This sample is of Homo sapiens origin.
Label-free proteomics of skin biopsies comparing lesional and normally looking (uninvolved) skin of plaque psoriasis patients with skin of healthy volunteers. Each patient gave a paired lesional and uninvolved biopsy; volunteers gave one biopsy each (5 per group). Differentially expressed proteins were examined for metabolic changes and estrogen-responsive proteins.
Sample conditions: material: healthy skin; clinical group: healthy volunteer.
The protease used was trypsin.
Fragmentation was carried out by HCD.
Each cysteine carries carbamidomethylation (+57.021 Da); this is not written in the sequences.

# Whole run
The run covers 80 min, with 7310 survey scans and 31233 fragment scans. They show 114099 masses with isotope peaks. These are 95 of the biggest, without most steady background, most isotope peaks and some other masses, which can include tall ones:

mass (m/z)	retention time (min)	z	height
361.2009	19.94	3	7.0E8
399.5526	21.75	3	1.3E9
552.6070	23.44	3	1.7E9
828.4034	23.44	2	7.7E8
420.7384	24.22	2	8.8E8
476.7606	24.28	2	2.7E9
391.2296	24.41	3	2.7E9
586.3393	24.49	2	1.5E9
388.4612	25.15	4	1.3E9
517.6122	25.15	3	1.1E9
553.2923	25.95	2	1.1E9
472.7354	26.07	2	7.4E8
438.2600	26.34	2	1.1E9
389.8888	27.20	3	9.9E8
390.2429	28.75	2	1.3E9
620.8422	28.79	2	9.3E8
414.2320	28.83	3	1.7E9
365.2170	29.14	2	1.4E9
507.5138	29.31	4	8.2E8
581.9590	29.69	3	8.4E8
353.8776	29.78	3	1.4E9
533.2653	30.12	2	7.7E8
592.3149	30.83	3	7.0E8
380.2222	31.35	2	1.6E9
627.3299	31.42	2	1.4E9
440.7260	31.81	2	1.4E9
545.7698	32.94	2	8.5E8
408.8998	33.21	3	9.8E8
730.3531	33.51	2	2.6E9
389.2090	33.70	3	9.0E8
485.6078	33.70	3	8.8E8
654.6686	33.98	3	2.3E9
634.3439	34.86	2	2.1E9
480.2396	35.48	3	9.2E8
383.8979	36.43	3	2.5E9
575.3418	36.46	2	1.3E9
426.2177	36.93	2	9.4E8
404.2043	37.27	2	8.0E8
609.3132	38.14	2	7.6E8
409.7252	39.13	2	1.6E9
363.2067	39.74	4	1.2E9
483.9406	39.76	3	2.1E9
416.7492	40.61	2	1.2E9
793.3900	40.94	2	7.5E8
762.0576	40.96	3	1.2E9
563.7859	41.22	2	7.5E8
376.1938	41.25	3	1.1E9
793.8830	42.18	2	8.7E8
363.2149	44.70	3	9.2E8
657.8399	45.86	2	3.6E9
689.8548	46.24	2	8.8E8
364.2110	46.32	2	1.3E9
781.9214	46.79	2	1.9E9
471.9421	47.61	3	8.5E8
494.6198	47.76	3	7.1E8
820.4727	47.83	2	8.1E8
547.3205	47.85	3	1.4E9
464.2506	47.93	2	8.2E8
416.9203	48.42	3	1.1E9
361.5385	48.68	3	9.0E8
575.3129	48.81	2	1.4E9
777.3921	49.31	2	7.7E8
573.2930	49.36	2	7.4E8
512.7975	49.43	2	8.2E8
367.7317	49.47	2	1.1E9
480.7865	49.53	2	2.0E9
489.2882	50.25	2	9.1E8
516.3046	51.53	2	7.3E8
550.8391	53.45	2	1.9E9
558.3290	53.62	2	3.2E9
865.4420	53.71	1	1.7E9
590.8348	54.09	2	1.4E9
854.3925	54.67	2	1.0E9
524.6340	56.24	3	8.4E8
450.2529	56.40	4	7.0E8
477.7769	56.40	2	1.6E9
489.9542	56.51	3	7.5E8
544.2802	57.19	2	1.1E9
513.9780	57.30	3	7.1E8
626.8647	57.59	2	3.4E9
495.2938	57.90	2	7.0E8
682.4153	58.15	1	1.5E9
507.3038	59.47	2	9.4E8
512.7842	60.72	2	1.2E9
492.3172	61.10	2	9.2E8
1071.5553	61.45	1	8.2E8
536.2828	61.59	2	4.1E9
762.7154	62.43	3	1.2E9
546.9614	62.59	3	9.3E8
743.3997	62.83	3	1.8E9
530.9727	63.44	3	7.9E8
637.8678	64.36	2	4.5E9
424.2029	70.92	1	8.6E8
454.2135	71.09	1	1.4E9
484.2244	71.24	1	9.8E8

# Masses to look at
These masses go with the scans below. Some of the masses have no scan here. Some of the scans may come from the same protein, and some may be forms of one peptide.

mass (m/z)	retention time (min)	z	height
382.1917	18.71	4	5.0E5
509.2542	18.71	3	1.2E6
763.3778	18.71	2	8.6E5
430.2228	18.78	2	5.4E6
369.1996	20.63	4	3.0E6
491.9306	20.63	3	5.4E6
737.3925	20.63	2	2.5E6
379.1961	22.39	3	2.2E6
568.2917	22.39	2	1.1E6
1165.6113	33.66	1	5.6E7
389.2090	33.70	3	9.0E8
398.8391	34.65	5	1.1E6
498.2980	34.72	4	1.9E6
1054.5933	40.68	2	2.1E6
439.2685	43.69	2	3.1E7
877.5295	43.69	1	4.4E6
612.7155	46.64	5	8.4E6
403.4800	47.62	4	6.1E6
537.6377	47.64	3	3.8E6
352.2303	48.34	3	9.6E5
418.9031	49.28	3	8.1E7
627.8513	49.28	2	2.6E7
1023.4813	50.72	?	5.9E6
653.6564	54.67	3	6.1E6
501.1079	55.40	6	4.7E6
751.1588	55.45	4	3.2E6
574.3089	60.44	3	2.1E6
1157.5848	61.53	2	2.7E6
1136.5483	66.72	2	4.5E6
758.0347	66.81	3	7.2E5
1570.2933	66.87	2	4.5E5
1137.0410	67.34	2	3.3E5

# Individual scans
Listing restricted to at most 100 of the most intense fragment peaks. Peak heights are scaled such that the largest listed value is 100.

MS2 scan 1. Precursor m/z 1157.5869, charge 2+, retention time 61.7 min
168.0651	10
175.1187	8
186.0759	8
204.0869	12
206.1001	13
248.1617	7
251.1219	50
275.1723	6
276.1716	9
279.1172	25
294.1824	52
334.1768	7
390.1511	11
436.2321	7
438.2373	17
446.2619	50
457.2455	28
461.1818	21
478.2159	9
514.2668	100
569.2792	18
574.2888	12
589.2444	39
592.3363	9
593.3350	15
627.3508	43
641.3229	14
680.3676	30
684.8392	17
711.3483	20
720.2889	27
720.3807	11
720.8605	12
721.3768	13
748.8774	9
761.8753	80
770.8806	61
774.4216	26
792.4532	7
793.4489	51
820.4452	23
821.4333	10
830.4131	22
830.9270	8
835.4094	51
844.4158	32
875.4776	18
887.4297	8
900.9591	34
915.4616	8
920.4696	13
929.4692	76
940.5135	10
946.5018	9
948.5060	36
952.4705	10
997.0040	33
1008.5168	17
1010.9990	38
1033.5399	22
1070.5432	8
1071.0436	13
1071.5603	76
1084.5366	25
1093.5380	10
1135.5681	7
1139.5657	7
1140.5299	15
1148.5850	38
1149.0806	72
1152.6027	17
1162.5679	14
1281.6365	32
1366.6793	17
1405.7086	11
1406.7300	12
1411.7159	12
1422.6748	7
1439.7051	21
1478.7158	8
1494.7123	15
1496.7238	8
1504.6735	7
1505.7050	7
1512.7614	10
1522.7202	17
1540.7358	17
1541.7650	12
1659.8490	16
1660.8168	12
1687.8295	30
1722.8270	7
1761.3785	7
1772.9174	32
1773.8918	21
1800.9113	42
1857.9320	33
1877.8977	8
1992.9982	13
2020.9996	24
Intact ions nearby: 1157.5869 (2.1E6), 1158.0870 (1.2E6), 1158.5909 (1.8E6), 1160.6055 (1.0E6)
What each peak is:
- 514.2668: y4+
- 761.8753: b14-H2O++
- 929.4692: b17++
- 1149.0806: precursor-NH3++
- 770.8806: b14++
- 294.1824: y2+
- 835.4094: b15-H2O++
- 627.3508: y5+
- 1800.9113: b16+
- 1010.9990: b18++
- 1148.5850: precursor-H2O++
- 948.5060: b8+
- 900.9591: b16++
- 1857.9320: b17+
- 1772.9174: a16+
- 1281.6365: b11+
- 844.4158: b15++
- 1687.8295: b15+
- 457.2455: y3+
- 774.4216: y6+
- 1084.5366: b19++
- 2020.9996: b18+
- 820.4452: b7+
- 1033.5399: y9+
- 1439.7051: b13+
- 711.3483: b13-H2O++
- 875.4776: y7+
- 1152.6027: b10+
- 1008.5168: y17++
- 684.8392: b12++
- 1366.6793: y12+
- 641.3229: b11++
- 721.3768: b6+
- 920.4696: b17-H2O++
- 1992.9982: a18+
- 1411.7159: a13+
- 946.5018: y8+
- 276.1716: y2-H2O+
- 592.3363: b5+
- 1722.8270: y15+
- 792.4532: a7+
- 436.2321: b4+
- 1422.6748: b13-NH3+
- 1135.5681: b10-NH3+
- 334.1768: internal-LGY
Best match: AVQHREVQGFESATFLGYFK
Certainty: firm, 99%
Source protein: Gelsolin (GSN, P06396)

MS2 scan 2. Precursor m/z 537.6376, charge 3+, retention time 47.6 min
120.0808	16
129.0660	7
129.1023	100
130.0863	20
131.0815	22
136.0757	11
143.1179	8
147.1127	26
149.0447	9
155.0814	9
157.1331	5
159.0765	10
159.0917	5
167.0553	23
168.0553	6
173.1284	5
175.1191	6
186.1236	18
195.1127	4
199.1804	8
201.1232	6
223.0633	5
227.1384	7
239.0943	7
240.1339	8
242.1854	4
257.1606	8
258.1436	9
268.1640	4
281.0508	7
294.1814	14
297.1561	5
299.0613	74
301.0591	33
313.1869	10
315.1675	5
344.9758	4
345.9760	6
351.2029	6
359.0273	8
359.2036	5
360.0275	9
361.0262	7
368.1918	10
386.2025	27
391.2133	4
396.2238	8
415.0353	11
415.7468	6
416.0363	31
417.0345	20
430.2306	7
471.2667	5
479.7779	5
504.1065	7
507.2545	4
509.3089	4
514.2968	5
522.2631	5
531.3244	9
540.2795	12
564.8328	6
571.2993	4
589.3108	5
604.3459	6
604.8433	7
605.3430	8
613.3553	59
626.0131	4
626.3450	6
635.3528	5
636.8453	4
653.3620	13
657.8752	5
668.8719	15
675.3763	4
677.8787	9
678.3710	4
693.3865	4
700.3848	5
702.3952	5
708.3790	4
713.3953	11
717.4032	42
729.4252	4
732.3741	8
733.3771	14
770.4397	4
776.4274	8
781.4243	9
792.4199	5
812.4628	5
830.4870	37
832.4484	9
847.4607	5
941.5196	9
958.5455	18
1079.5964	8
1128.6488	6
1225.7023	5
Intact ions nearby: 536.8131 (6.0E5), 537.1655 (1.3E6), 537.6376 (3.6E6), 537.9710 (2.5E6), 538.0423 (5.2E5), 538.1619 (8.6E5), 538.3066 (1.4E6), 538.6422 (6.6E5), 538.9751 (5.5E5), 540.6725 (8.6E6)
What each peak is:
- 129.1023: y1-H2O+
- 613.3553: y10++
- 717.4032: y5+
- 830.4870: y6+
- 386.2025: b4+
- 147.1127: y1+
- 130.0863: y1-NH3+
- 958.5455: y7+
- 120.0808: b3-H2O++
- 668.8719: y11-H2O++
- 653.3620: b7+
- 540.2795: b6+
- 368.1918: b4-H2O+
- 531.3244: y4+
- 941.5196: y7-NH3+
- 677.8787: y11++
- 258.1436: y2-H2O+
- 781.4243: b8+
- 396.2238: internal-PGLQ
- 257.1606: b3+
- 240.1339: b3-NH3+
- 605.3430: y10-NH3++ isotope
- 604.8433: y10-NH3++
- 129.0660: b2+
- 604.3459: y10-H2O++
- 564.8328: y9++
- 1128.6488: y9+
- 415.7468: y6++
- 359.2036: y5++
- 471.2667: y7-NH3++
- 159.0917: imm. W
- 514.2968: y4-NH3+
- 522.2631: b6-H2O+
- 297.1561: internal-GKE-H2O
- 635.3528: b7-H2O+
- 479.7779: y7++
- 1225.7023: y10+
- 315.1675: internal-GKE
- 268.1640: internal-PGL
- 391.2133: b8++
- 770.4397: y13++
- 509.3089: internal-PGLQI
- 571.2993: internal-WRVE
Best match: AGKEPGLQIWRVEK
Certainty: firm, 99%
Source protein: Gelsolin (GSN, P06396)

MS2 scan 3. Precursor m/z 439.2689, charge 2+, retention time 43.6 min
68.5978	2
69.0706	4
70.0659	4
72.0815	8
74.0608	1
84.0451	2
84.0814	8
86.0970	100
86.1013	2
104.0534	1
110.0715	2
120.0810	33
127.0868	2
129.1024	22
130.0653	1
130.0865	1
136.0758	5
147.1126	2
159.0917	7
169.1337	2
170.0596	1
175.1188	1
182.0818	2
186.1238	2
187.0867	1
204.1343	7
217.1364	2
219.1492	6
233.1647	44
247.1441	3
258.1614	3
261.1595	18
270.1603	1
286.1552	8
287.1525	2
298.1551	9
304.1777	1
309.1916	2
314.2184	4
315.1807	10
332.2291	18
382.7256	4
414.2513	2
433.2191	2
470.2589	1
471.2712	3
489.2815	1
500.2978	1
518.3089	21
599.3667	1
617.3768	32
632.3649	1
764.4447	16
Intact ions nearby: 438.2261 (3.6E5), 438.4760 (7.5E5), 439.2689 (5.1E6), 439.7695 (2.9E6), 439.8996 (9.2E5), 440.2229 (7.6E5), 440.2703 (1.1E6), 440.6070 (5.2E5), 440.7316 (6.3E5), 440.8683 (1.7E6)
What each peak is:
- 86.0970: imm. L/I
- 233.1647: a2+
- 120.0810: imm. F
- 617.3768: y5+
- 129.1024: y1-H2O+
- 518.3089: y4+
- 332.2291: y3+
- 261.1595: b2+
- 764.4447: y6+
- 315.1807: internal-WK
- 286.1552: internal-VW
- 72.0815: imm. V
- 84.0814: imm. K-NH3
- 204.1343: y2+
- 159.0917: imm. W
- 219.1492: internal-FV-CO
- 314.2184: y3-H2O+
- 382.7256: y6++
- 258.1614: internal-VW-CO
- 471.2712: internal-VWKG
- 247.1441: internal-FV
- 147.1126: y1+
- 414.2513: internal-VWK
- 309.1916: y5++
- 186.1238: y2-H2O+
- 130.0865: y1-NH3+
- 500.2978: y4-H2O+
Best match: IFVWKGK
Certainty: firm, 99%
Source protein: Gelsolin (GSN, P06396) (or a close relative)

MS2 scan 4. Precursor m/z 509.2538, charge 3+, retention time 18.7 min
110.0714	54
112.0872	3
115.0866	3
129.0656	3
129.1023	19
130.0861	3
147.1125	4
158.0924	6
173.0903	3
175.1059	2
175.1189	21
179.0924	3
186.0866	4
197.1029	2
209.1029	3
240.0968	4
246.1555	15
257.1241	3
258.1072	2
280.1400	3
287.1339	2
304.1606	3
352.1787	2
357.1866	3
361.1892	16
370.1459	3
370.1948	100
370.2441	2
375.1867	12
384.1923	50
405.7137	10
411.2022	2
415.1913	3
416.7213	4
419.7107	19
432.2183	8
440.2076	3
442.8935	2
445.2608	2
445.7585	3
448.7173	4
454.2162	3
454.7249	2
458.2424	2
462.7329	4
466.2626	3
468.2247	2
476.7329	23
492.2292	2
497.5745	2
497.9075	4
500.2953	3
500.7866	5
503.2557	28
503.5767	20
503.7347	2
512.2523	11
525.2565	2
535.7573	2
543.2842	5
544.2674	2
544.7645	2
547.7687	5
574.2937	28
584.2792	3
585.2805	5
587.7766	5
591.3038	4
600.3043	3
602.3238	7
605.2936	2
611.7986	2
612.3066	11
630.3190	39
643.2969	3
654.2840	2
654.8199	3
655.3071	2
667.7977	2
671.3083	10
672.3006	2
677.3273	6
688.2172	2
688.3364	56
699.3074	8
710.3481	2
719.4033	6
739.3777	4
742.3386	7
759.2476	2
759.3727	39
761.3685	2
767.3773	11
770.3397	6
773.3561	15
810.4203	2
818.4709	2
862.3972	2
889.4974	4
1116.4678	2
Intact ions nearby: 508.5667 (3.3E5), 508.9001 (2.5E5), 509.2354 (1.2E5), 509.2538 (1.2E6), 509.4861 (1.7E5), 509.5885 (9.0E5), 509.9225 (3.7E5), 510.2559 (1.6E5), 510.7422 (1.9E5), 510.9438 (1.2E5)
What each peak is:
- 688.3364: y6+
- 110.0714: imm. H
- 384.1923: b7++
- 630.3190: b6+
- 759.3727: y7+
- 574.2937: y5+
- 503.2557: y4+
- 476.7329: b9++
- 175.1189: y1+
- 503.5767: precursor-NH3+++
- 419.7107: b8++
- 375.1867: b7-H2O++
- 612.3066: b6-H2O+
- 512.2523: b10++
- 767.3773: b7+
- 671.3083: y6-NH3+
- 432.2183: y3+
- 742.3386: y7-NH3+
- 602.3238: a6+
- 158.0924: y1-NH3+
- 543.2842: b5+
- 547.7687: b11++
- 585.2805: y11++
- 186.0866: internal-AN
- 448.7173: y8++
- 240.0968: internal-QE-H2O
- 739.3777: a7+
- 654.8199: y12-NH3++
- 209.1029: internal-HA
- 173.0903: a2+
- 304.1606: y2+
- 112.0872: imm. R-NH3
- 257.1241: internal-ANA
- 415.1913: y3-NH3+
- 440.2076: y8-NH3++
- 357.1866: b3+
- 287.1339: y2-NH3+
- 611.7986: b12++
- 503.7347: b10-NH3++
- 258.1072: internal-QE
- 411.2022: b8-NH3++
Best match: AERVSSHANAAQER
Certainty: firm, 99%
Source protein: Caveolae-associated protein 3 (CAVIN3, Q969G5)

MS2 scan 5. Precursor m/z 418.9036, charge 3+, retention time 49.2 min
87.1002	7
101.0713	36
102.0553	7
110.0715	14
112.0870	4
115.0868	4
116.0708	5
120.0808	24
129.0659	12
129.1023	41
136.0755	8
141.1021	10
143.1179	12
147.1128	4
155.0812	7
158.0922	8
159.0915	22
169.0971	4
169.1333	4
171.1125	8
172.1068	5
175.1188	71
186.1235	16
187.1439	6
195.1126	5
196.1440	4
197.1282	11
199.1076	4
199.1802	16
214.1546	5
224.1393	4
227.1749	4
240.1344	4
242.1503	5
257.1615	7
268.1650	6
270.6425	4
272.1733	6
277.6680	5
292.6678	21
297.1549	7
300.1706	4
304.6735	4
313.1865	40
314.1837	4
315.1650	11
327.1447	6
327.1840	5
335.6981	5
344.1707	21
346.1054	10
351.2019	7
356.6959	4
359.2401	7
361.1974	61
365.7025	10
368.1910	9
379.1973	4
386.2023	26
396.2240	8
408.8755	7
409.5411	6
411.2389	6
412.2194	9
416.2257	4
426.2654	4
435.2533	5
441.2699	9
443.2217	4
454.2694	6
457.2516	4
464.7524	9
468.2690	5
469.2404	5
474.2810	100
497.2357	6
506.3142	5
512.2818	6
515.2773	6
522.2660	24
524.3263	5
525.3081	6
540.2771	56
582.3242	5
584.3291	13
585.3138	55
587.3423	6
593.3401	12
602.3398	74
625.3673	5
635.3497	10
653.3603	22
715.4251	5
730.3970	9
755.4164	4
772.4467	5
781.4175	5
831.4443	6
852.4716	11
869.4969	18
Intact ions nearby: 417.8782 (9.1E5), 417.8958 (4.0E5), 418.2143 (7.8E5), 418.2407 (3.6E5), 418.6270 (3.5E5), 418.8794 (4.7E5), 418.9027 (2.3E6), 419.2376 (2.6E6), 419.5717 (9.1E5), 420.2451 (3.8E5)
Against scan 2, this peptide measures about 356.20 Da lighter. Recurring here: that scan's b2+, b3+, b4+, b6+, b7+ and b8+. Moved by the same mass: that scan's y4+ to 175.1188 (y1+ here), y5+ to 361.1974 (y2+ here), y6+ to 474.2810 (y3+ here), y7+ to 602.3398 (y4+ here), y9+ to 772.4467 (y6+ here).
What each peak is:
- 474.2810: y3+
- 602.3398: y4+
- 175.1188: y1+
- 361.1974: y2+
- 540.2771: b6+
- 585.3138: y4-NH3+
- 101.0713: a2+
- 386.2023: b4+
- 120.0808: b3-H2O++
- 522.2660: b6-H2O+
- 159.0915: imm. W
- 653.3603: b7+
- 344.1707: y2-NH3+
- 869.4969: y7+
- 186.1235: internal-GK
- 584.3291: y4-H2O+
- 129.0659: b2+
- 143.1179: internal-GL-CO
- 852.4716: y7-NH3+
- 315.1650: internal-GKE
- 635.3497: b7-H2O+
- 368.1910: b4-H2O+
- 412.2194: internal-GKEP
- 171.1125: internal-GL
- 158.0922: y1-NH3+
- 396.2240: internal-PGLQ
- 155.0812: internal-PG
- 297.1549: internal-GKE-H2O
- 257.1615: b3+
- 102.0553: imm. E
- 272.1733: internal-IW-CO
- 268.1650: internal-PGL
- 512.2818: a6+
- 715.4251: y5+
- 327.1840: b7++
- 242.1503: internal-LQ
- 772.4467: y6+
- 214.1546: internal-LQ-CO
- 781.4175: b8+
- 435.2533: y7++
- 625.3673: a7+
- 300.1706: internal-IW
- 755.4164: y6-NH3+
- 457.2516: y3-NH3+
- 270.6425: b6++
- 240.1344: b3-NH3+
- 112.0870: imm. R-NH3
Best match: AGKEPGLQIWR
Certainty: firm, 99%
Source protein: Gelsolin (GSN, P06396)

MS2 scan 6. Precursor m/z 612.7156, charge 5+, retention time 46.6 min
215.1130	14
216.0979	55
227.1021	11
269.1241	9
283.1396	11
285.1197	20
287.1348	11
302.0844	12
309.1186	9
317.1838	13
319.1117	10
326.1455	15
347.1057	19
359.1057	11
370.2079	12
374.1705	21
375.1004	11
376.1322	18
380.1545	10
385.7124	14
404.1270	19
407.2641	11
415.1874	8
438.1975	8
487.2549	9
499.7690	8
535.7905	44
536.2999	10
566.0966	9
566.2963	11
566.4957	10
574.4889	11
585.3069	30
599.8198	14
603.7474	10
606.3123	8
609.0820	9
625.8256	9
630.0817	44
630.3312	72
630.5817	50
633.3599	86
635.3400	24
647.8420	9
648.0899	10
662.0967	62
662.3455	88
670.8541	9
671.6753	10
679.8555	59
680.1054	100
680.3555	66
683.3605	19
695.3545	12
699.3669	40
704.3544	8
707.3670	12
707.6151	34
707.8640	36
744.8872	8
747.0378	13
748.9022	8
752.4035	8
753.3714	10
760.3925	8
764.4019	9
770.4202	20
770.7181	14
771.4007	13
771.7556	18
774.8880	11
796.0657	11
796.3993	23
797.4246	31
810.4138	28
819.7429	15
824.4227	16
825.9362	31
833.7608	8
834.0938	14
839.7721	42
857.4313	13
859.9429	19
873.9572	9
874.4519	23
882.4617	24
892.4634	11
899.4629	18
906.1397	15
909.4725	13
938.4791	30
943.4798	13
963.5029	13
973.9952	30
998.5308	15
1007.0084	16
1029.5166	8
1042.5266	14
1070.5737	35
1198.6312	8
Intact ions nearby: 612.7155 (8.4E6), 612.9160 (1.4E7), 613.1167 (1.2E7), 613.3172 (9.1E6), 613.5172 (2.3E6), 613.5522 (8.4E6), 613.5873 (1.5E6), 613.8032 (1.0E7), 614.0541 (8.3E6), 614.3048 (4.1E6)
What each peak is:
- 633.3599: y5+
- 216.0979: b3+
- 839.7721: y22+++
- 585.3069: y15+++
- 882.4617: y24+++
- 770.4202: y6+
- 899.4629: y7+
- 906.1397: y25+++
- 998.5308: y8+
- 326.1455: b4-H2O+
- 385.7124: y6++
- 317.1838: y5++
- 407.2641: y3+
- 752.4035: y6-H2O+
- 499.7690: y8++
- 606.3123: y10-NH3++
Best match: GASQAGAPQGRVPEARPNSMVVEHPEFLK
Certainty: good, 90%
Source protein: Gelsolin (GSN, P06396)

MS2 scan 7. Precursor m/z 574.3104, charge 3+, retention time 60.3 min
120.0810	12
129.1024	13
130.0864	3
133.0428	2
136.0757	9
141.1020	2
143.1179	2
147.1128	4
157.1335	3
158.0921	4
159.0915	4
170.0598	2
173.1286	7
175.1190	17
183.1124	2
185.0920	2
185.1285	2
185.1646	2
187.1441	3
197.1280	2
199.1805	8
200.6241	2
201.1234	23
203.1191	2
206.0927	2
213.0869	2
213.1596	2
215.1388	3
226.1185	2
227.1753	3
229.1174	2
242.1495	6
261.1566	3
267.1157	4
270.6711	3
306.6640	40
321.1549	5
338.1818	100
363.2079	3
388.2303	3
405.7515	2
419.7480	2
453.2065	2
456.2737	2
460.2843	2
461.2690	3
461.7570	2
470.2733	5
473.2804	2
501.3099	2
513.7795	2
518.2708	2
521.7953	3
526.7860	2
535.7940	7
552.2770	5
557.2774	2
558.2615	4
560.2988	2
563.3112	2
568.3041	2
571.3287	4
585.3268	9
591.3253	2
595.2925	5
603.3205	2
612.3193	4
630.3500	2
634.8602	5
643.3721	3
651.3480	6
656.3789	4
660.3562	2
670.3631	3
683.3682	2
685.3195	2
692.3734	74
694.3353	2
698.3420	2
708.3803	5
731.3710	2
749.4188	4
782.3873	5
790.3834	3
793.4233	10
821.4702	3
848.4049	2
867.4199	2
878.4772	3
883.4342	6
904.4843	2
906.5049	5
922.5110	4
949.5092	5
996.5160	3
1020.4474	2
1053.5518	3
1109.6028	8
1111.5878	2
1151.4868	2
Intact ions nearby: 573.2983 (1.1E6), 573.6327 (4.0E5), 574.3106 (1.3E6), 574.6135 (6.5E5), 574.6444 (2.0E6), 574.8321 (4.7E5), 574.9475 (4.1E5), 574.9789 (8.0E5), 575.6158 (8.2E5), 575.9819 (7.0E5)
What each peak is:
- 338.1818: y2+
- 692.3734: b12++
- 306.6640: b5++
- 201.1234: internal-DL-CO
- 175.1190: y1+
- 585.3268: b10++
- 136.0757: imm. Y
- 1109.6028: y9+
- 199.1805: internal-LL-CO
- 535.7940: b9++
- 651.3480: y5+
- 883.4342: y7+
- 708.3803: b6-NH3+
- 552.2770: y4+
- 634.8602: b11++
- 782.3873: y6+
- 595.2925: b5-NH3+
- 470.2733: b8++
- 321.1549: y2-NH3+
- 922.5110: b8-NH3+
- 612.3193: b5+
- 158.0921: y1-NH3+
- 227.1753: internal-LL
- 821.4702: b7-NH3+
- 215.1388: internal-LT
- 363.2079: b6++
- 187.1441: internal-LT-CO
- 996.5160: y8+
- 1053.5518: b9-NH3+
- 461.2690: b8-H2O++
- 419.7480: b7++
- 229.1174: internal-DL
- 461.7570: b8-NH3++
- 683.3682: b12-H2O++
- 526.7860: b9-H2O++
- 200.6241: b3++
- 197.1280: internal-LT-H2O
- 453.2065: y3+
- 568.3041: precursor-H2O+++
- 213.0869: internal-PD
- 185.0920: internal-PD-CO
Best match: SRRPDLLTMVVDYR
Certainty: firm, 99%
Source protein: Astrocytic phosphoprotein PEA-15 (PEA15, Q15121)

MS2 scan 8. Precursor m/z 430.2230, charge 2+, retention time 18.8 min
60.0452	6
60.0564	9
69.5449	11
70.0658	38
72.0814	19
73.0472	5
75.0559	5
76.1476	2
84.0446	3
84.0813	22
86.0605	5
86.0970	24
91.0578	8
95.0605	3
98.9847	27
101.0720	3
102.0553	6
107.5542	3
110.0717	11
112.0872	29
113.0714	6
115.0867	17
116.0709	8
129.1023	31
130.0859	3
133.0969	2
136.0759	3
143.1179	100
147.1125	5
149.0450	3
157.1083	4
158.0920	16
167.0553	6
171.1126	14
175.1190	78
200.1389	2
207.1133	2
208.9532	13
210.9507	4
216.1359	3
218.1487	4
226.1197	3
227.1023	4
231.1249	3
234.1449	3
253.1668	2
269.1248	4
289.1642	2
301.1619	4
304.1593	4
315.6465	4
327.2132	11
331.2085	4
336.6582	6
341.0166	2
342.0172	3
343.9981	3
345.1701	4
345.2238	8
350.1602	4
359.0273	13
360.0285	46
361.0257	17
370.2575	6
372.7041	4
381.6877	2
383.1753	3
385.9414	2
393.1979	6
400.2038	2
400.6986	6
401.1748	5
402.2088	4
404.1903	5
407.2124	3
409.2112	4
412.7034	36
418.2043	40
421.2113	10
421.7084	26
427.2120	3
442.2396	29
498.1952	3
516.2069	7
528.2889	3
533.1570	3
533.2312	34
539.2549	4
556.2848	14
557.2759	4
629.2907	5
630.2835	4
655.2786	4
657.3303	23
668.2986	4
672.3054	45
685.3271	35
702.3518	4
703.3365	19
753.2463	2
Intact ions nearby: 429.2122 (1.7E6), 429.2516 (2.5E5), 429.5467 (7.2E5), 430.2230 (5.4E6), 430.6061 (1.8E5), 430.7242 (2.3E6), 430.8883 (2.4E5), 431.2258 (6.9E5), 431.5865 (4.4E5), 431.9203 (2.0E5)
What each peak is:
- 143.1179: a2+
- 175.1190: y1+
- 672.3054: y5-NH3+
- 418.2043: y3+
- 685.3271: b6+
- 533.2312: y4+
- 112.0872: imm. R-NH3
- 442.2396: b4+
- 421.7084: precursor-NH3++
- 86.0970: imm. L/I
- 657.3303: a6+
- 158.0920: y1-NH3+
- 556.2848: b5+
- 171.1126: b2+
- 327.2132: b3+
- 516.2069: y4-NH3+
- 336.6582: y5-NH3++
- 393.1979: y6-NH3++
- 102.0553: imm. E
- 401.1748: y3-NH3+
- 157.1083: y1-H2O+
- 304.1593: y2+
- 668.2986: b6-NH3+
- 345.1701: y5++
- 539.2549: b5-NH3+
- 528.2889: a5+
- 84.0446: imm. E-H2O
Best match: GIRDNER
Certainty: good, 95%
Source protein: Gelsolin (GSN, P06396)

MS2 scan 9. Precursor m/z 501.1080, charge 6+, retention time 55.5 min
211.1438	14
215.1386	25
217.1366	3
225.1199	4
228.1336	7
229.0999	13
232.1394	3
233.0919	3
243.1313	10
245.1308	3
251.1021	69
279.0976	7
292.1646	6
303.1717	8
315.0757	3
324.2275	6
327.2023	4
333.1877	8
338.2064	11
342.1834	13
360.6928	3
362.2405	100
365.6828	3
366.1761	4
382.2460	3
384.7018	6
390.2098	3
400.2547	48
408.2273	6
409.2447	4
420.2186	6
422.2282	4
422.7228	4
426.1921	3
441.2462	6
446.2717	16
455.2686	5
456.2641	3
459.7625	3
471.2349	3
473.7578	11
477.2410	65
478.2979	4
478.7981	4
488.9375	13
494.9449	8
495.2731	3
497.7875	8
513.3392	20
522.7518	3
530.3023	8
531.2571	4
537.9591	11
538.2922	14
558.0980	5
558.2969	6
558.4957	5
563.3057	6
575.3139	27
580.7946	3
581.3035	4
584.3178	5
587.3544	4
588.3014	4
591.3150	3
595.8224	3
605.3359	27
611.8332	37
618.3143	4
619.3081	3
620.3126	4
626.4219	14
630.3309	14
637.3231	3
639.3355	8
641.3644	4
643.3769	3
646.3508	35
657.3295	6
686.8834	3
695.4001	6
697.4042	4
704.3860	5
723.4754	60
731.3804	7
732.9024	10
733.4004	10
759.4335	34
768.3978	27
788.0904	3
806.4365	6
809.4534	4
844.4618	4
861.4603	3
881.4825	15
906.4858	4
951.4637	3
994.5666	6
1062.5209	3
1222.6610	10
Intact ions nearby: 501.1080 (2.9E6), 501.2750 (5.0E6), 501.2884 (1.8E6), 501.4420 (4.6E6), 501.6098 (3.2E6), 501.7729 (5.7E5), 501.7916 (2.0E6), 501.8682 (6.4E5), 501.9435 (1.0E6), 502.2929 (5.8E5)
What each peak is:
- 477.2410: y5+
- 611.8332: y11++
- 768.3978: y7+
- 605.3359: y6+
- 881.4825: y8+
- 630.3309: b12-H2O++
- 538.2922: y15+++ isotope
- 488.9375: y14+++
- 342.1834: internal-PMI
- 537.9591: y15+++
- 473.7578: b9++
- 733.4004: y14++ isotope
- 1222.6610: y11+
- 732.9024: y14++
- 639.3355: b12++
- 303.1717: y6++
- 497.7875: y9++
- 530.3023: b10++
- 994.5666: y9+
- 806.4365: y15++
- 420.2186: y4+
- 441.2462: y8++
- 563.3057: y10++
- 408.2273: y11+++
- 384.7018: y7++
- 455.2686: internal-PMII
- 704.3860: y13++
- 906.4858: y17++
- 809.4534: b8+
- 327.2023: b3+
- 641.3644: b6+
- 595.8224: b11++
- 390.2098: internal-FGGK
Best match: VVQGKEPAHLMSLFGGKPMIIYKGGTSR
Certainty: firm, 99%
Source protein: Gelsolin (GSN, P06396)
Likely also present: DYPLIPVGK, 2+, precursor 501.29. Ions: b2+ 279.0976, y4+ 400.2547, y5+ 513.3392, y6+ 626.4219, y7+ 723.4754

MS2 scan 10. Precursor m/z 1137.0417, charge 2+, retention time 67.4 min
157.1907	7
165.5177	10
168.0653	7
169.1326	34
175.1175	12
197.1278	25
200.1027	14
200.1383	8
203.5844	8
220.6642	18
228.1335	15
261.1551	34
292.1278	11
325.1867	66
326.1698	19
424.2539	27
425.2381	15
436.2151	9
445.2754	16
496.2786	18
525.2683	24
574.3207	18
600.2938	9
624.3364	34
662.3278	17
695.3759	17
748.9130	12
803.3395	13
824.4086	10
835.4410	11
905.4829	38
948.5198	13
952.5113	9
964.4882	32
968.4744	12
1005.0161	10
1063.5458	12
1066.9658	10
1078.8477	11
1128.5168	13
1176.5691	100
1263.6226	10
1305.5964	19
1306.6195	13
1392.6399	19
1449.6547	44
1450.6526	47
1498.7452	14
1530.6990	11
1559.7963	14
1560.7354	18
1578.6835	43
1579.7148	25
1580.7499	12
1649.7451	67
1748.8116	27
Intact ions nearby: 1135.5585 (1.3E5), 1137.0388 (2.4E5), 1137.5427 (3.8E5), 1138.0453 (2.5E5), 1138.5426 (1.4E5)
What each peak is:
- 1176.5691: y11+
- 1649.7451: y16+
- 325.1867: internal-QPV
- 1450.6526: y14+ isotope
- 1449.6547: y14+
- 1578.6835: y15+
- 169.1326: internal-PV-CO
- 261.1551: y3+
- 624.3364: b6+
- 964.4882: y9+
- 1748.8116: y17+
- 197.1278: internal-PV
- 525.2683: b5+
- 1392.6399: y13+
- 1305.5964: y12+
- 326.1698: internal-PVQ[+0.9840]
- 496.2786: internal-PVQ[+0.9840]VA
- 574.3207: y6+
- 695.3759: b7+
- 445.2754: y5+
- 425.2381: internal-PVQ[+0.9840]V
- 228.1335: internal-LGG
- 200.1027: b2+
- 1128.5168: precursor-NH3++
- 968.4744: b10+
- 824.4086: b8+
Best match: AQPVQ[+0.9840]VAEGSEPDGFWEALGGK
Certainty: good, 85%
Alternatives: AQ[+0.9840]PVQVAEGSEPDGFWEALGGK, speculative, 10%
Source protein: Gelsolin (GSN, P06396)

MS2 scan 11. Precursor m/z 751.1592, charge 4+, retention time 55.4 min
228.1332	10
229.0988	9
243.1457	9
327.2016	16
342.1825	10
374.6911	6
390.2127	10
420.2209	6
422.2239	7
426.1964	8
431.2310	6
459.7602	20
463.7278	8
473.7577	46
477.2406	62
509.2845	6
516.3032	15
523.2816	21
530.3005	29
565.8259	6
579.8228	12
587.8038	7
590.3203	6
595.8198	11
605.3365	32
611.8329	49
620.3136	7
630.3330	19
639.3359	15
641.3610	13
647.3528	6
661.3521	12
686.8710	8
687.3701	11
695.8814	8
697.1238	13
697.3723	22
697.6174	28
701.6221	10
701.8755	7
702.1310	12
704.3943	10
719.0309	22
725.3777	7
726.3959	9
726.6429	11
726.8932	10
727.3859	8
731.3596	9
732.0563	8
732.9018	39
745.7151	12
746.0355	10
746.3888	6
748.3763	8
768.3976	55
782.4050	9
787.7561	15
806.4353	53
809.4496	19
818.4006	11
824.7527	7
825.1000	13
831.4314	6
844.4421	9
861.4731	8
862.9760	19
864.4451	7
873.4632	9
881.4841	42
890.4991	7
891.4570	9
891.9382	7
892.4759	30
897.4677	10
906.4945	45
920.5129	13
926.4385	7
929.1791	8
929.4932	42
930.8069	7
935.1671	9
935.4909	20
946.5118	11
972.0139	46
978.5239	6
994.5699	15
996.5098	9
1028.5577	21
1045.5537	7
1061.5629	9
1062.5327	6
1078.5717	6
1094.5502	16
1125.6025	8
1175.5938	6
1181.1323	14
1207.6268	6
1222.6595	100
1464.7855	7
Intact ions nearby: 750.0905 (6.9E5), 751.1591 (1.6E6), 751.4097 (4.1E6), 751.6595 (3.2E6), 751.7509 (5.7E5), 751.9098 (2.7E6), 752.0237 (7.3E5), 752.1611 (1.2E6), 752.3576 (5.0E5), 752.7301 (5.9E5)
The same neutral mass as scan 9, at another charge and at about the same time. Recurring here: scan 9's y8+, y9+, y11+, y11++, y13++, y14++, y15++ and y17++.
What each peak is:
- 1222.6595: y11+
- 477.2406: y5+
- 768.3976: y7+
- 806.4353: y15++
- 611.8329: y11++
- 473.7577: b9++
- 972.0139: y18++
- 906.4945: y17++
- 881.4841: y8+
- 732.9018: y14++
- 605.3365: y6+
- 892.4759: y25+++
- 530.3005: b10++
- 1028.5577: y19++
- 862.9760: y16++
- 809.4496: b8+
- 630.3330: b12-H2O++
- 327.2016: b3+
- 639.3359: b12++
- 994.5699: y9+
- 787.7561: y22+++
- 1181.1323: y22++
- 641.3610: b6+
- 702.1310: y26++++ 2nd isotope
- 595.8198: b11++
- 946.5118: b9+
- 687.3701: b13-NH3++
- 228.1332: internal-VQ
- 342.1825: internal-PMI
- 390.2127: internal-FGGK
- 704.3943: y13++
- 701.6221: y26++++
- 229.0988: internal-PM
- 935.1671: y26+++
- 243.1457: internal-GGK
- 873.4632: y24+++
- 861.4731: b24+++
- 695.8814: b13++
- 1125.6025: y10+
- 686.8710: b13-H2O++
- 1464.7855: y14+
- 701.8755: y26++++ isotope
- 420.2209: y4+
Best match: VVQGKEPAHLMSLFGGKPMIIYKGGTSR
Certainty: firm, 99%
Source protein: Gelsolin (GSN, P06396)

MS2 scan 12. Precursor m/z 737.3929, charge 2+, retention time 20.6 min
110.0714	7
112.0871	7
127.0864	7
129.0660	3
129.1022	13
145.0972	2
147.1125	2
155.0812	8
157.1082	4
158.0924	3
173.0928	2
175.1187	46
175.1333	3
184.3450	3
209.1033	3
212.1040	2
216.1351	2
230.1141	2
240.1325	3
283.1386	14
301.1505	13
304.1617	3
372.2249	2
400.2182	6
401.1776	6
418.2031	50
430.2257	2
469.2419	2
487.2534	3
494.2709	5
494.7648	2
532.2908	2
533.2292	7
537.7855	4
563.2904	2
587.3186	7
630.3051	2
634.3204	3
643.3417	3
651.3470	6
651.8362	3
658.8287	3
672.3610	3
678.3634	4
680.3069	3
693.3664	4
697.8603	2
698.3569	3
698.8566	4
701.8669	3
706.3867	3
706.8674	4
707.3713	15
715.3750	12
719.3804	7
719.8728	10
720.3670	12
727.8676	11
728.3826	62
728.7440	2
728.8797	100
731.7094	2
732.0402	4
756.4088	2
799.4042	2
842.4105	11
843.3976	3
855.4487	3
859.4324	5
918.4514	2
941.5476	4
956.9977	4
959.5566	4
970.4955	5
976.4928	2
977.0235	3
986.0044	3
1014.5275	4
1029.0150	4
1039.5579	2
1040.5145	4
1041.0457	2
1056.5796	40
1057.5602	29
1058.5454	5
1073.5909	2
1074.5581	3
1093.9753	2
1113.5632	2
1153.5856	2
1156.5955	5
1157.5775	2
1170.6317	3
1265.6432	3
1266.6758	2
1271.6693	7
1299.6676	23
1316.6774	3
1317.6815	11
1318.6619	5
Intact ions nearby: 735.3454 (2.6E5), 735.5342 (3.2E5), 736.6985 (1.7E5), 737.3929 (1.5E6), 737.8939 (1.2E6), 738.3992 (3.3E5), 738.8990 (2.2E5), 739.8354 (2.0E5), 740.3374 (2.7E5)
Relative to scan 8, this peptide measures about 614.34 Da heavier. Shared peaks include scan 8's y1+, y2+, y3+ and y4+. Shifted by that mass: that scan's b3+ to 941.5476 (b9+ here), b4+ to 1056.5796 (b10+ here), b5+ to 1170.6317 (b11+ here), b6+ to 1299.6676 (b12+ here).
What each peak is:
- 728.8797: precursor-NH3++
- 728.3826: precursor-H2O++
- 418.2031: y3+
- 175.1187: y1+
- 1056.5796: b10+
- 1299.6676: b12+
- 283.1386: b3-H2O+
- 301.1505: b3+
- 842.4105: y7-NH3+
- 155.0812: b2-H2O+
- 533.2292: y4+
- 1271.6693: a12+
- 587.3186: y10++
- 112.0871: imm. R-NH3
- 651.3470: y11++
- 401.1776: y3-NH3+
- 400.2182: b4+
- 859.4324: y7+
- 1156.5955: y10-NH3+
- 970.4955: y8-NH3+
- 494.2709: y8++
- 537.7855: y9++
- 941.5476: b9+
- 693.3664: y12-NH3++
- 157.1082: y1-H2O+
- 304.1617: y2+
- 1074.5581: y9+
- 1170.6317: b11+
- 487.2534: b5+
- 701.8669: y12++
- 672.3610: b7+
- 158.0924: y1-NH3+
- 212.1040: internal-TQ-H2O
- 145.0972: a2+
- 1039.5579: b10-NH3+
- 230.1141: internal-TQ
- 1153.5856: b11-NH3+
- 469.2419: b5-H2O+
- 173.0928: b2+
- 430.2257: y7++
- 372.2249: a4+
- 216.1351: internal-SK
Best match: ATQVSKGIRDNER
Certainty: firm, 99%
Source protein: Gelsolin (GSN, P06396)

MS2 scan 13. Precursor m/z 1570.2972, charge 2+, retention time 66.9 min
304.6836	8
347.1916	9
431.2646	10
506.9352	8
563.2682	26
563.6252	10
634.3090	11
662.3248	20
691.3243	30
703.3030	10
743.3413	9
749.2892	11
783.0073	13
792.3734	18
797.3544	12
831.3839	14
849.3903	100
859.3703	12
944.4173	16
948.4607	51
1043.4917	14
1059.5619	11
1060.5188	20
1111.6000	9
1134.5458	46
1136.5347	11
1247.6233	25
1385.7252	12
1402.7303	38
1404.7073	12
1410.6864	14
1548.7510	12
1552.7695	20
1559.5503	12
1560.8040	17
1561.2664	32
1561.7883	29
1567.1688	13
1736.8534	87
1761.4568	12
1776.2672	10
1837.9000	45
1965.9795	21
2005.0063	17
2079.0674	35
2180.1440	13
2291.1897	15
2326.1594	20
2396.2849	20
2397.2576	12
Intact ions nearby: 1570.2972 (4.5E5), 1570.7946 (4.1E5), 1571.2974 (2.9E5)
What each peak is:
- 849.3903: y9+
- 1736.8534: y17+
- 948.4607: y10+
- 1134.5458: y11+
- 1837.9000: y18+
- 1402.7303: b14+
- 2079.0674: y20+
- 1561.2664: precursor-NH3++
- 691.3243: y7+
- 563.2682: y5+
- 1247.6233: y12+
- 1965.9795: y19+
- 1552.7695: y15+
- 2396.2849: y23+
- 1060.5188: b11+
- 792.3734: y8+
- 1560.8040: precursor-H2O++
- 2005.0063: b20+
- 944.4173: b10-NH3+
- 1043.4917: b11-NH3+
- 831.3839: y9-H2O+
- 1410.6864: y13+
- 1385.7252: b14-NH3+
- 1404.7073: y27-H2O++
- 797.3544: b9-NH3+
- 634.3090: y6+
- 431.2646: internal-AFVL
- 743.3413: b8+
- 347.1916: y3+
Best match: AGALNSNDAFVLKTPSAAYLWVGTGASEAEK at M+1
Certainty: firm, 99%
Source protein: Gelsolin (GSN, P06396)

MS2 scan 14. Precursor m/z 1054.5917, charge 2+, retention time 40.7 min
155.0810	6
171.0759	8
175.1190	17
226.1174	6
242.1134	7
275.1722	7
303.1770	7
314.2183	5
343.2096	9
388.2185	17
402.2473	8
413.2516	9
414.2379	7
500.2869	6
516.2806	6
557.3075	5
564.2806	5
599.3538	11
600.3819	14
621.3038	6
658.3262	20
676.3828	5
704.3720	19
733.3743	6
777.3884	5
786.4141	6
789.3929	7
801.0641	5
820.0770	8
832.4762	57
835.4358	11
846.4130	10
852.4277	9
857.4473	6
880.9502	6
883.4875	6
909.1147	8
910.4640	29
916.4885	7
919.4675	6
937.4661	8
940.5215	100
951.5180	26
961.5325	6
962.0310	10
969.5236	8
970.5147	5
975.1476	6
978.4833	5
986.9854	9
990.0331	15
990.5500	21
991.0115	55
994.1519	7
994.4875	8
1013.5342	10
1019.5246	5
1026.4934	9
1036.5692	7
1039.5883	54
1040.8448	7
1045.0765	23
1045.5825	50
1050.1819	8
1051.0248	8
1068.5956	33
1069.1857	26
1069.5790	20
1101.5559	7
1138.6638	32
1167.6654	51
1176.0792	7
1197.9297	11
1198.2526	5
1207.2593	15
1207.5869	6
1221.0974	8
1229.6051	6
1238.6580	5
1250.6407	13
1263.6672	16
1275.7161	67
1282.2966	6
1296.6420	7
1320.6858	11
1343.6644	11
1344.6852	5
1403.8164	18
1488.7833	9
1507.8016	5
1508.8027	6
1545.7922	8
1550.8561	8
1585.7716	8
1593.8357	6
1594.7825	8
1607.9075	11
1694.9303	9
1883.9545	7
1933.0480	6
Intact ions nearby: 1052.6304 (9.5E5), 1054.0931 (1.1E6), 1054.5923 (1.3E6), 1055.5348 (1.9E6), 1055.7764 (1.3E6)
What each peak is:
- 940.5215: y8+
- 1275.7161: y11+
- 832.4762: b9+
- 1039.5883: y9+
- 1167.6654: b12+
- 1045.5825: precursor-NH3++
- 1068.5956: b11+
- 1138.6638: y10+
- 951.5180: b10-H2O+
- 1045.0765: precursor-H2O++
- 704.3720: b8+
- 1403.8164: y12+
- 175.1190: y1+
- 990.0331: y19++
- 600.3819: y5+
- 1607.9075: y14+
- 962.0310: y18++ isotope
- 413.2516: b5+
- 1694.9303: y15+
- 402.2473: y3+
- 969.5236: b10+
- 303.1770: y2+
- 961.5325: y18++
- 226.1174: b3-NH3+
- 1508.8027: b15+ isotope
- 1933.0480: b19+
- 883.4875: y16++
- 500.2869: b6+
- 1507.8016: b15+
- 557.3075: b7+
- 676.3828: a8+
Best match: KGGVASGFKHVVPNEVVVQR at M+1
Certainty: firm, 99%
Source protein: Gelsolin (GSN, P06396)

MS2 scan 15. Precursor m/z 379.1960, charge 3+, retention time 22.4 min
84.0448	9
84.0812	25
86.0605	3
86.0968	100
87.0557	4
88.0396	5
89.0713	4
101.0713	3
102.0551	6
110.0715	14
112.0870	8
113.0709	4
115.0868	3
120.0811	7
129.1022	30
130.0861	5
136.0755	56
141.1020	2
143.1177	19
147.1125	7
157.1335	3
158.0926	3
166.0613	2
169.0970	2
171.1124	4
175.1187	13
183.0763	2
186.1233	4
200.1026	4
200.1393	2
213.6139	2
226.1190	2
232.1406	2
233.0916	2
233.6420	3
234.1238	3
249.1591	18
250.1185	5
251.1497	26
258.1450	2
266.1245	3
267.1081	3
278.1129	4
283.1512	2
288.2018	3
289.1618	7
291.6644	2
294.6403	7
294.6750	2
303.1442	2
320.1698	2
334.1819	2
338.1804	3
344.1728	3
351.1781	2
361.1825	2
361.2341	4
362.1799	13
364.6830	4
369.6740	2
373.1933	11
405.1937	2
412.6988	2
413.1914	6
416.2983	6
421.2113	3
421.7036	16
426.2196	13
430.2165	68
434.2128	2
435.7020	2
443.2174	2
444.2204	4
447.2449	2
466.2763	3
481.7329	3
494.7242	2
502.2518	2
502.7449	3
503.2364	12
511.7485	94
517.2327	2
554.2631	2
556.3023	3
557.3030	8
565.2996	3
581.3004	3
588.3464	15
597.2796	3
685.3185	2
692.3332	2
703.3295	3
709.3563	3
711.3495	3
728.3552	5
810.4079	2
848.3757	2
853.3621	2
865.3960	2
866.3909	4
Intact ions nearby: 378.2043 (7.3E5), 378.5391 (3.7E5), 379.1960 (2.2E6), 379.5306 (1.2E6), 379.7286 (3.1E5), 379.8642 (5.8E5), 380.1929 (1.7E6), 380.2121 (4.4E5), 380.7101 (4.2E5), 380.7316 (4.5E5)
What each peak is:
- 86.0968: imm. L/I
- 511.7485: y8++
- 430.2165: y7++
- 136.0755: imm. Y
- 249.1591: a2+
- 421.7036: y7-NH3++
- 110.0715: imm. H
- 175.1187: y1+
- 426.2196: y4+
- 503.2364: y8-NH3++
- 373.1933: y6++
- 112.0870: imm. R-NH3
- 289.1618: y3+
- 728.3552: y6-NH3+
- 250.1185: internal-YN-CO
- 278.1129: internal-YN
- 87.0557: imm. N
- 364.6830: y6-NH3++
- 565.2996: y5-NH3+
- 158.0926: y1-NH3+
- 597.2796: internal-YNYR
- 232.1406: y2+
- 320.1698: internal-YR
- 213.6139: y4++
- 434.2128: internal-NYR
- 554.2631: b4+
- 291.6644: y5++
- 283.1512: y5-NH3++
Best match: LYNYRHGGR
Certainty: firm, 99%
Source protein: Gelsolin (GSN, P06396)

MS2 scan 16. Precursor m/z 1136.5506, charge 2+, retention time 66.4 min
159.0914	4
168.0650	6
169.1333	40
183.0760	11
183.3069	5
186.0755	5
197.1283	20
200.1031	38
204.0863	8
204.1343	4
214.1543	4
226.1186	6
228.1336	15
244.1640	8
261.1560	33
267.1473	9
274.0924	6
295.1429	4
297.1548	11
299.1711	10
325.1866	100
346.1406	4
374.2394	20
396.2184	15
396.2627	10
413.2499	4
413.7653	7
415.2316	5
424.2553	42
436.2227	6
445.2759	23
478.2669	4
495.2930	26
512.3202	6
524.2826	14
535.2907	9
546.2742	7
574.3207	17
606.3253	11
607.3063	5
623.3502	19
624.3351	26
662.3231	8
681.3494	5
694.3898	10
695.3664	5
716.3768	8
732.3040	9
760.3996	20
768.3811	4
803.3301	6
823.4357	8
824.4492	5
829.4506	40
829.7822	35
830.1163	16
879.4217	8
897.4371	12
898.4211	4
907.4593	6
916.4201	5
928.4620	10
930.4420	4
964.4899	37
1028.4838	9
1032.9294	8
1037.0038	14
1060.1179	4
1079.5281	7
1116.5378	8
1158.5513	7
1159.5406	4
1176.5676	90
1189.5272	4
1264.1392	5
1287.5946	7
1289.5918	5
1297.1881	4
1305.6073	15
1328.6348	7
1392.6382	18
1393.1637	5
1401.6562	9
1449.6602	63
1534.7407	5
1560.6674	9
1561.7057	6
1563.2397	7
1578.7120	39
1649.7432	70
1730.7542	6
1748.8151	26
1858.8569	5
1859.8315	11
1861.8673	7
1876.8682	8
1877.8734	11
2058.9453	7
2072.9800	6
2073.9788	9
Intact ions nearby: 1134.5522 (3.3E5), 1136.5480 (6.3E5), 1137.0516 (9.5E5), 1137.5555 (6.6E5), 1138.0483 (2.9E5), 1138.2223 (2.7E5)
Relative to scan 10, this peptide measures about 0.98 Da lighter. Shared peaks include that scan's y9+, y11+, y12+, y13+, y14+, y15+, y16+ and y17+. Moved by the same mass: that scan's b5+ to 524.2826, b6+ to 623.3502, b7+ to 694.3898, b8+ to 823.4357.
What each peak is:
- 325.1866: internal-QPV
- 1176.5676: y11+
- 1649.7432: y16+
- 1449.6602: y14+
- 424.2553: internal-PVQV
- 169.1333: internal-PV-CO
- 1578.7120: y15+
- 200.1031: b2+
- 964.4899: y9+
- 261.1560: y3+
- 1748.8151: y17+
- 495.2930: internal-PVQVA
- 624.3351: internal-PVQVAE
- 445.2759: y5+
- 760.3996: y7+
- 197.1283: internal-PV
- 374.2394: y4+
- 623.3502: b6+
- 1392.6382: y13+
- 574.3207: y6+
- 228.1336: internal-VQ
- 1305.6073: y12+
- 396.2184: b4+
- 524.2826: b5+
- 1037.0038: y20++
- 1877.8734: y18+ isotope
- 606.3253: b6-NH3+
- 183.0760: b2-NH3+
- 297.1548: b3+
- 1859.8315: y18-NH3+
- 299.1711: internal-QVA
- 694.3898: b7+
- 2073.9788: y20+ isotope
- 1028.4838: y20-NH3++
- 823.4357: b8+
- 1876.8682: y18+
- 1287.5946: y12-H2O+
- 1079.5281: y10+
- 1158.5513: y11-H2O+
- 226.1186: internal-QP
- 907.4593: y8+
- 2072.9800: y20+
- 1858.8569: y18-H2O+
- 1159.5406: y11-NH3+
- 204.1343: y2+
- 159.0914: imm. W
Best match: AQPVQVAEGSEPDGFWEALGGK
Certainty: firm, 99%
Source protein: Gelsolin (GSN, P06396)

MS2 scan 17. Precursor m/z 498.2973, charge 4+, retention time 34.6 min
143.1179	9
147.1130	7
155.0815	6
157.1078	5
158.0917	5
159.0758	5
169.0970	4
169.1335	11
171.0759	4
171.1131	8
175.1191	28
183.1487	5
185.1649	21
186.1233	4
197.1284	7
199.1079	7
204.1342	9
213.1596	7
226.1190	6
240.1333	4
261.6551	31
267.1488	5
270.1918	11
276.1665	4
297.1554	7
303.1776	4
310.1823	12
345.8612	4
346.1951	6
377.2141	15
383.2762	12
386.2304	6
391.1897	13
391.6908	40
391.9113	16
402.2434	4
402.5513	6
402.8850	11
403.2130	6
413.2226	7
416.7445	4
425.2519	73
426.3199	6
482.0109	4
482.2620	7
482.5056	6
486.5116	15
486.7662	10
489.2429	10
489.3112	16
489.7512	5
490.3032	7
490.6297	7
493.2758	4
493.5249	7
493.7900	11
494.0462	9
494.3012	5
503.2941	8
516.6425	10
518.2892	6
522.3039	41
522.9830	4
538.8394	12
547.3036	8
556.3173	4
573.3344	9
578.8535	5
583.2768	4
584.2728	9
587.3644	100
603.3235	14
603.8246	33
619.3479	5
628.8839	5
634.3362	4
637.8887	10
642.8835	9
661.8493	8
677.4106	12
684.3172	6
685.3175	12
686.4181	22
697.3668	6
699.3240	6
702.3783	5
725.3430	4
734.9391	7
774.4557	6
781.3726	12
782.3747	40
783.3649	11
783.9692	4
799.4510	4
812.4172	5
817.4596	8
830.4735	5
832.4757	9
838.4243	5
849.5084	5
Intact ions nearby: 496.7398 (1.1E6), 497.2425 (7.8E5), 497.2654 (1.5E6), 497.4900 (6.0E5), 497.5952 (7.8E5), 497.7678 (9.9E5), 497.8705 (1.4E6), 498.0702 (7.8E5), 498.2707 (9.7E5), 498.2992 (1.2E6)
What each peak is:
- 587.3644: y11++
- 425.2519: b5+
- 522.3039: b6+
- 261.6551: b6++
- 175.1191: y1+
- 686.4181: y13++
- 489.3112: y9++
- 391.9113: y11+++
- 538.8394: y10++
- 310.1823: b7++
- 677.4106: y13-H2O++
- 169.1335: internal-PV-CO
- 270.1918: internal-RL
- 493.7900: precursor-H2O++++
- 637.8887: y12++
- 832.4757: y8-NH3+
- 494.0462: precursor-NH3++++
- 143.1179: internal-LG-CO
- 817.4596: b9+
- 171.1131: internal-LG
- 490.3032: y14+++
- 199.1079: internal-PT
- 197.1284: internal-PV
- 734.9391: y14++
- 297.1554: internal-GPAA
- 226.1190: internal-GPA
- 155.0815: internal-GP
- 774.4557: y15-H2O++
- 157.1078: y1-H2O+
- 619.3479: b7+
- 849.5084: y8+
- 158.0917: y1-NH3+
- 494.3012: precursor-NH3++++ isotope
- 628.8839: y12-H2O++
- 578.8535: y11-NH3++
- 240.1333: internal-PAA
- 169.0970: b2-NH3+
- 799.4510: b9-H2O+
- 416.7445: y8-NH3++
- 186.1233: b2+
Best match: KGPAAPPPTPVKPPRLGPGR
Certainty: firm, 99%
Source protein: Caveolae-associated protein 3 (CAVIN3, Q969G5)

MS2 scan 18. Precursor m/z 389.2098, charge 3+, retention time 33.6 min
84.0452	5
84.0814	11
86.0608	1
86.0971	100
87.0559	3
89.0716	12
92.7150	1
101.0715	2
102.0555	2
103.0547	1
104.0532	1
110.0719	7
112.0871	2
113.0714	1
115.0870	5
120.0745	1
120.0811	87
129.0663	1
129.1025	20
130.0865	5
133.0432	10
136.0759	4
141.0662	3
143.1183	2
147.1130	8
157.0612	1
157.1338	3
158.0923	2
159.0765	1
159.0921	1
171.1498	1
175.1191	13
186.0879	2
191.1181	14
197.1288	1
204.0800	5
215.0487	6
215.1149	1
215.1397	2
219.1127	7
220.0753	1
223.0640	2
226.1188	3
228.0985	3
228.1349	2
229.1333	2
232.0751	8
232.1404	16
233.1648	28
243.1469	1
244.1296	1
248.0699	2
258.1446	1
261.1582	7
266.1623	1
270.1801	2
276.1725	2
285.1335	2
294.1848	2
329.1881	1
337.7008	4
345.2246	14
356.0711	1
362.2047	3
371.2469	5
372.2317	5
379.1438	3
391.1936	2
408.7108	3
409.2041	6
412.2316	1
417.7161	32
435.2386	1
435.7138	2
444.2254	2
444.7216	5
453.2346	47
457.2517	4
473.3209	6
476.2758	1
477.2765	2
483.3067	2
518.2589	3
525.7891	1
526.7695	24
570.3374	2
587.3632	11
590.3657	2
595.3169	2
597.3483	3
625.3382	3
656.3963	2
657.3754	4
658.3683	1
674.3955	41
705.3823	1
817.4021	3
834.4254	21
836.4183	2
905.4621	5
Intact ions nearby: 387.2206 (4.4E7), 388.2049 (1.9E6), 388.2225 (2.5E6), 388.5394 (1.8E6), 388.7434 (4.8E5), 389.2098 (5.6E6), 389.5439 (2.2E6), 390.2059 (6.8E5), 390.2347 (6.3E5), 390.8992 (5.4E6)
What each peak is:
- 86.0971: imm. L/I
- 120.0811: imm. F
- 453.2346: y8++
- 674.3955: y6+
- 417.7161: y7++
- 233.1648: a2+
- 526.7695: y9++
- 834.4254: y7+
- 232.1404: y2+
- 345.2246: y3+
- 191.1181: internal-FA-CO
- 175.1191: y1+
- 587.3632: y5+
- 84.0814: imm. K-NH3
- 133.0432: imm. C(cam)
- 232.0751: internal-AC
- 219.1127: internal-FA
- 261.1582: b2+
- 409.2041: y7-NH3++
- 473.3209: y4+
- 905.4621: y8+
- 204.0800: internal-AC-CO
- 444.7216: y8-NH3++
- 337.7008: y6++
- 408.7108: y7-H2O++
- 379.1438: internal-FAC
- 518.2589: y9-NH3++
- 817.4021: y7-NH3+
- 87.0559: imm. N
- 158.0923: y1-NH3+
- 112.0871: imm. R-NH3
- 444.2254: y8-H2O++
- 570.3374: y5-NH3+
- 248.0699: internal-CS
- 294.1848: y5++
- 215.1149: y2-NH3+
- 329.1881: y6-NH3++
- 220.0753: internal-CS-CO
- 243.1469: b2-H2O+
Best match: LFACSNKIGR
Certainty: firm, 99%
Source protein: Gelsolin (GSN, P06396)

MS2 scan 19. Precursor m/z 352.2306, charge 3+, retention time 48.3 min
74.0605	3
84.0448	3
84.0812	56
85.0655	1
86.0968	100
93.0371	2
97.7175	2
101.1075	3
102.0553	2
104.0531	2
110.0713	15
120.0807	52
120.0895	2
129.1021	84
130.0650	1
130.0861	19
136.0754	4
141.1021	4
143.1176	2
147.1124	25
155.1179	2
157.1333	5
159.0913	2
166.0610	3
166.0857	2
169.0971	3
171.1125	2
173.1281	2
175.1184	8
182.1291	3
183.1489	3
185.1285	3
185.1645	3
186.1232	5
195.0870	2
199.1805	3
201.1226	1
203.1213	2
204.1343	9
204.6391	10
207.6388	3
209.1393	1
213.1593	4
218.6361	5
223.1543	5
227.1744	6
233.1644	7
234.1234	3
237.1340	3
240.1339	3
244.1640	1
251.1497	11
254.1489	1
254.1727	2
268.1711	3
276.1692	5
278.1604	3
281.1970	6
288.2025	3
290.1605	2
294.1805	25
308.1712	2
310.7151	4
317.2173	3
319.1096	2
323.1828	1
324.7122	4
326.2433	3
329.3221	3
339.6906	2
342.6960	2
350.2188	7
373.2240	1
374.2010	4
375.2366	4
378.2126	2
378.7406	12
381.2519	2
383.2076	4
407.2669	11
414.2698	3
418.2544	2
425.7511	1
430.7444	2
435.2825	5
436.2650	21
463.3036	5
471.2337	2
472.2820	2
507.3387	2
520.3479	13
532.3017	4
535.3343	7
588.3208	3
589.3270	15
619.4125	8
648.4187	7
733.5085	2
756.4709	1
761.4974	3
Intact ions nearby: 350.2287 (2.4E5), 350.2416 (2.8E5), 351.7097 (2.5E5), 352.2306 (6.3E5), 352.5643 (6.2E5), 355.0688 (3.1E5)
What each peak is:
- 86.0968: imm. L/I
- 129.1021: y1-H2O+
- 84.0812: imm. K-NH3
- 120.0807: imm. F
- 294.1805: y2+
- 147.1124: y1+
- 436.2650: b4+
- 130.0861: y1-NH3+
- 110.0713: imm. H
- 520.3479: y4+
- 378.7406: y6++
- 251.1497: internal-LH
- 407.2669: y3+
- 204.1343: y3++
- 619.4125: y5+
- 350.2188: internal-LHV
- 648.4187: b6+
- 535.3343: b5+
- 227.1744: internal-LL
- 281.1970: b3-H2O+
- 186.1232: b2+
- 435.2825: y7++
- 223.1543: internal-LH-CO
- 218.6361: b4++
- 276.1692: y2-H2O+
- 463.3036: internal-LHVL
- 213.1593: internal-VL
- 141.1021: b3-H2O++
- 324.7122: b6++
- 199.1805: internal-LL-CO
- 185.1645: internal-VL-CO
- 237.1340: internal-HV
- 326.2433: internal-VLL
- 761.4974: b7+
- 74.0605: y1++
- 101.1075: imm. K
- 169.0971: b2-NH3+
- 268.1711: b5++
- 418.2544: b4-H2O+
- 381.2519: b7++
- 507.3387: a5+
- 733.5085: a7+
- 209.1393: internal-HV-CO
- 756.4709: y6+
Best match: GKLHVLLFK
Certainty: firm, 99%
Source protein: Caveolae-associated protein 3 (CAVIN3, Q969G5)

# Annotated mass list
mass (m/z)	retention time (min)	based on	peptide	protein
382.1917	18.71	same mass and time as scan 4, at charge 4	AERVSSHANAAQER	CAVIN3
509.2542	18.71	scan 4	AERVSSHANAAQER	CAVIN3
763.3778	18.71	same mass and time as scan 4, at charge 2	AERVSSHANAAQER	CAVIN3
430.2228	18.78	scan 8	GIRDNER	GSN
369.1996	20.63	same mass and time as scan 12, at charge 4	ATQVSKGIRDNER	GSN
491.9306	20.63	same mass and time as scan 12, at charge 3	ATQVSKGIRDNER	GSN
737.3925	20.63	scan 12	ATQVSKGIRDNER	GSN
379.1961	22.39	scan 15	LYNYRHGGR	GSN
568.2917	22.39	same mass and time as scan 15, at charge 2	LYNYRHGGR	GSN
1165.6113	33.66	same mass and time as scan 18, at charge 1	LFACSNKIGR	GSN
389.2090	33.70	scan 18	LFACSNKIGR	GSN
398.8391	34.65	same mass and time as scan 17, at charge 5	KGPAAPPPTPVKPPRLGPGR	CAVIN3
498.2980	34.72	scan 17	KGPAAPPPTPVKPPRLGPGR	CAVIN3
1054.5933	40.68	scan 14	KGGVASGFKHVVPNEVVVQR at M+1	GSN
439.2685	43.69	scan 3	IFVWKGK	GSN (or a close relative)
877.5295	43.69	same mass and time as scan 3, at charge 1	IFVWKGK	GSN (or a close relative)
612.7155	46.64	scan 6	GASQAGAPQGRVPEARPNSMVVEHPEFLK	GSN
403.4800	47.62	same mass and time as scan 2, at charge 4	AGKEPGLQIWRVEK	GSN
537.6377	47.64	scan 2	AGKEPGLQIWRVEK	GSN
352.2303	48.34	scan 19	GKLHVLLFK	CAVIN3
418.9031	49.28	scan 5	AGKEPGLQIWR	GSN
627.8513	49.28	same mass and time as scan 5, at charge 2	AGKEPGLQIWR	GSN
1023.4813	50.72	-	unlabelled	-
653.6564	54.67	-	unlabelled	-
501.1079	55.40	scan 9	VVQGKEPAHLMSLFGGKPMIIYKGGTSR	GSN
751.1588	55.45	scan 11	VVQGKEPAHLMSLFGGKPMIIYKGGTSR	GSN
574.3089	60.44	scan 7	SRRPDLLTMVVDYR	PEA15
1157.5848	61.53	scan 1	AVQHREVQGFESATFLGYFK	GSN
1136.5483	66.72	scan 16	AQPVQVAEGSEPDGFWEALGGK	GSN
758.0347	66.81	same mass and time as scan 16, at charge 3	AQPVQVAEGSEPDGFWEALGGK	GSN
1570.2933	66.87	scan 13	AGALNSNDAFVLKTPSAAYLWVGTGASEAEK at M+1	GSN
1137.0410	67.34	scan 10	AQPVQ[+0.9840]VAEGSEPDGFWEALGGK (site uncertain)	GSN

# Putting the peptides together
- Scans 1, 2, 3, 5, 6, 8, 9, 10, 11, 12, 13, 14, 15, 16 and 18: 13 peptides of Gelsolin (GSN, P06396). These scans cover residues 33-75, 143-162, 169-188, 240-252, 342-348, 477-485, 526-553, 585-615, 627-648 and 669-678 of its 782 residues. 1 of the peptides could also come from a close relative.
- Scans 4, 17 and 19: 3 peptides of Caveolae-associated protein 3 (CAVIN3, Q969G5). These scans cover residues 85-98, 120-128 and 197-216 of its 261 residues.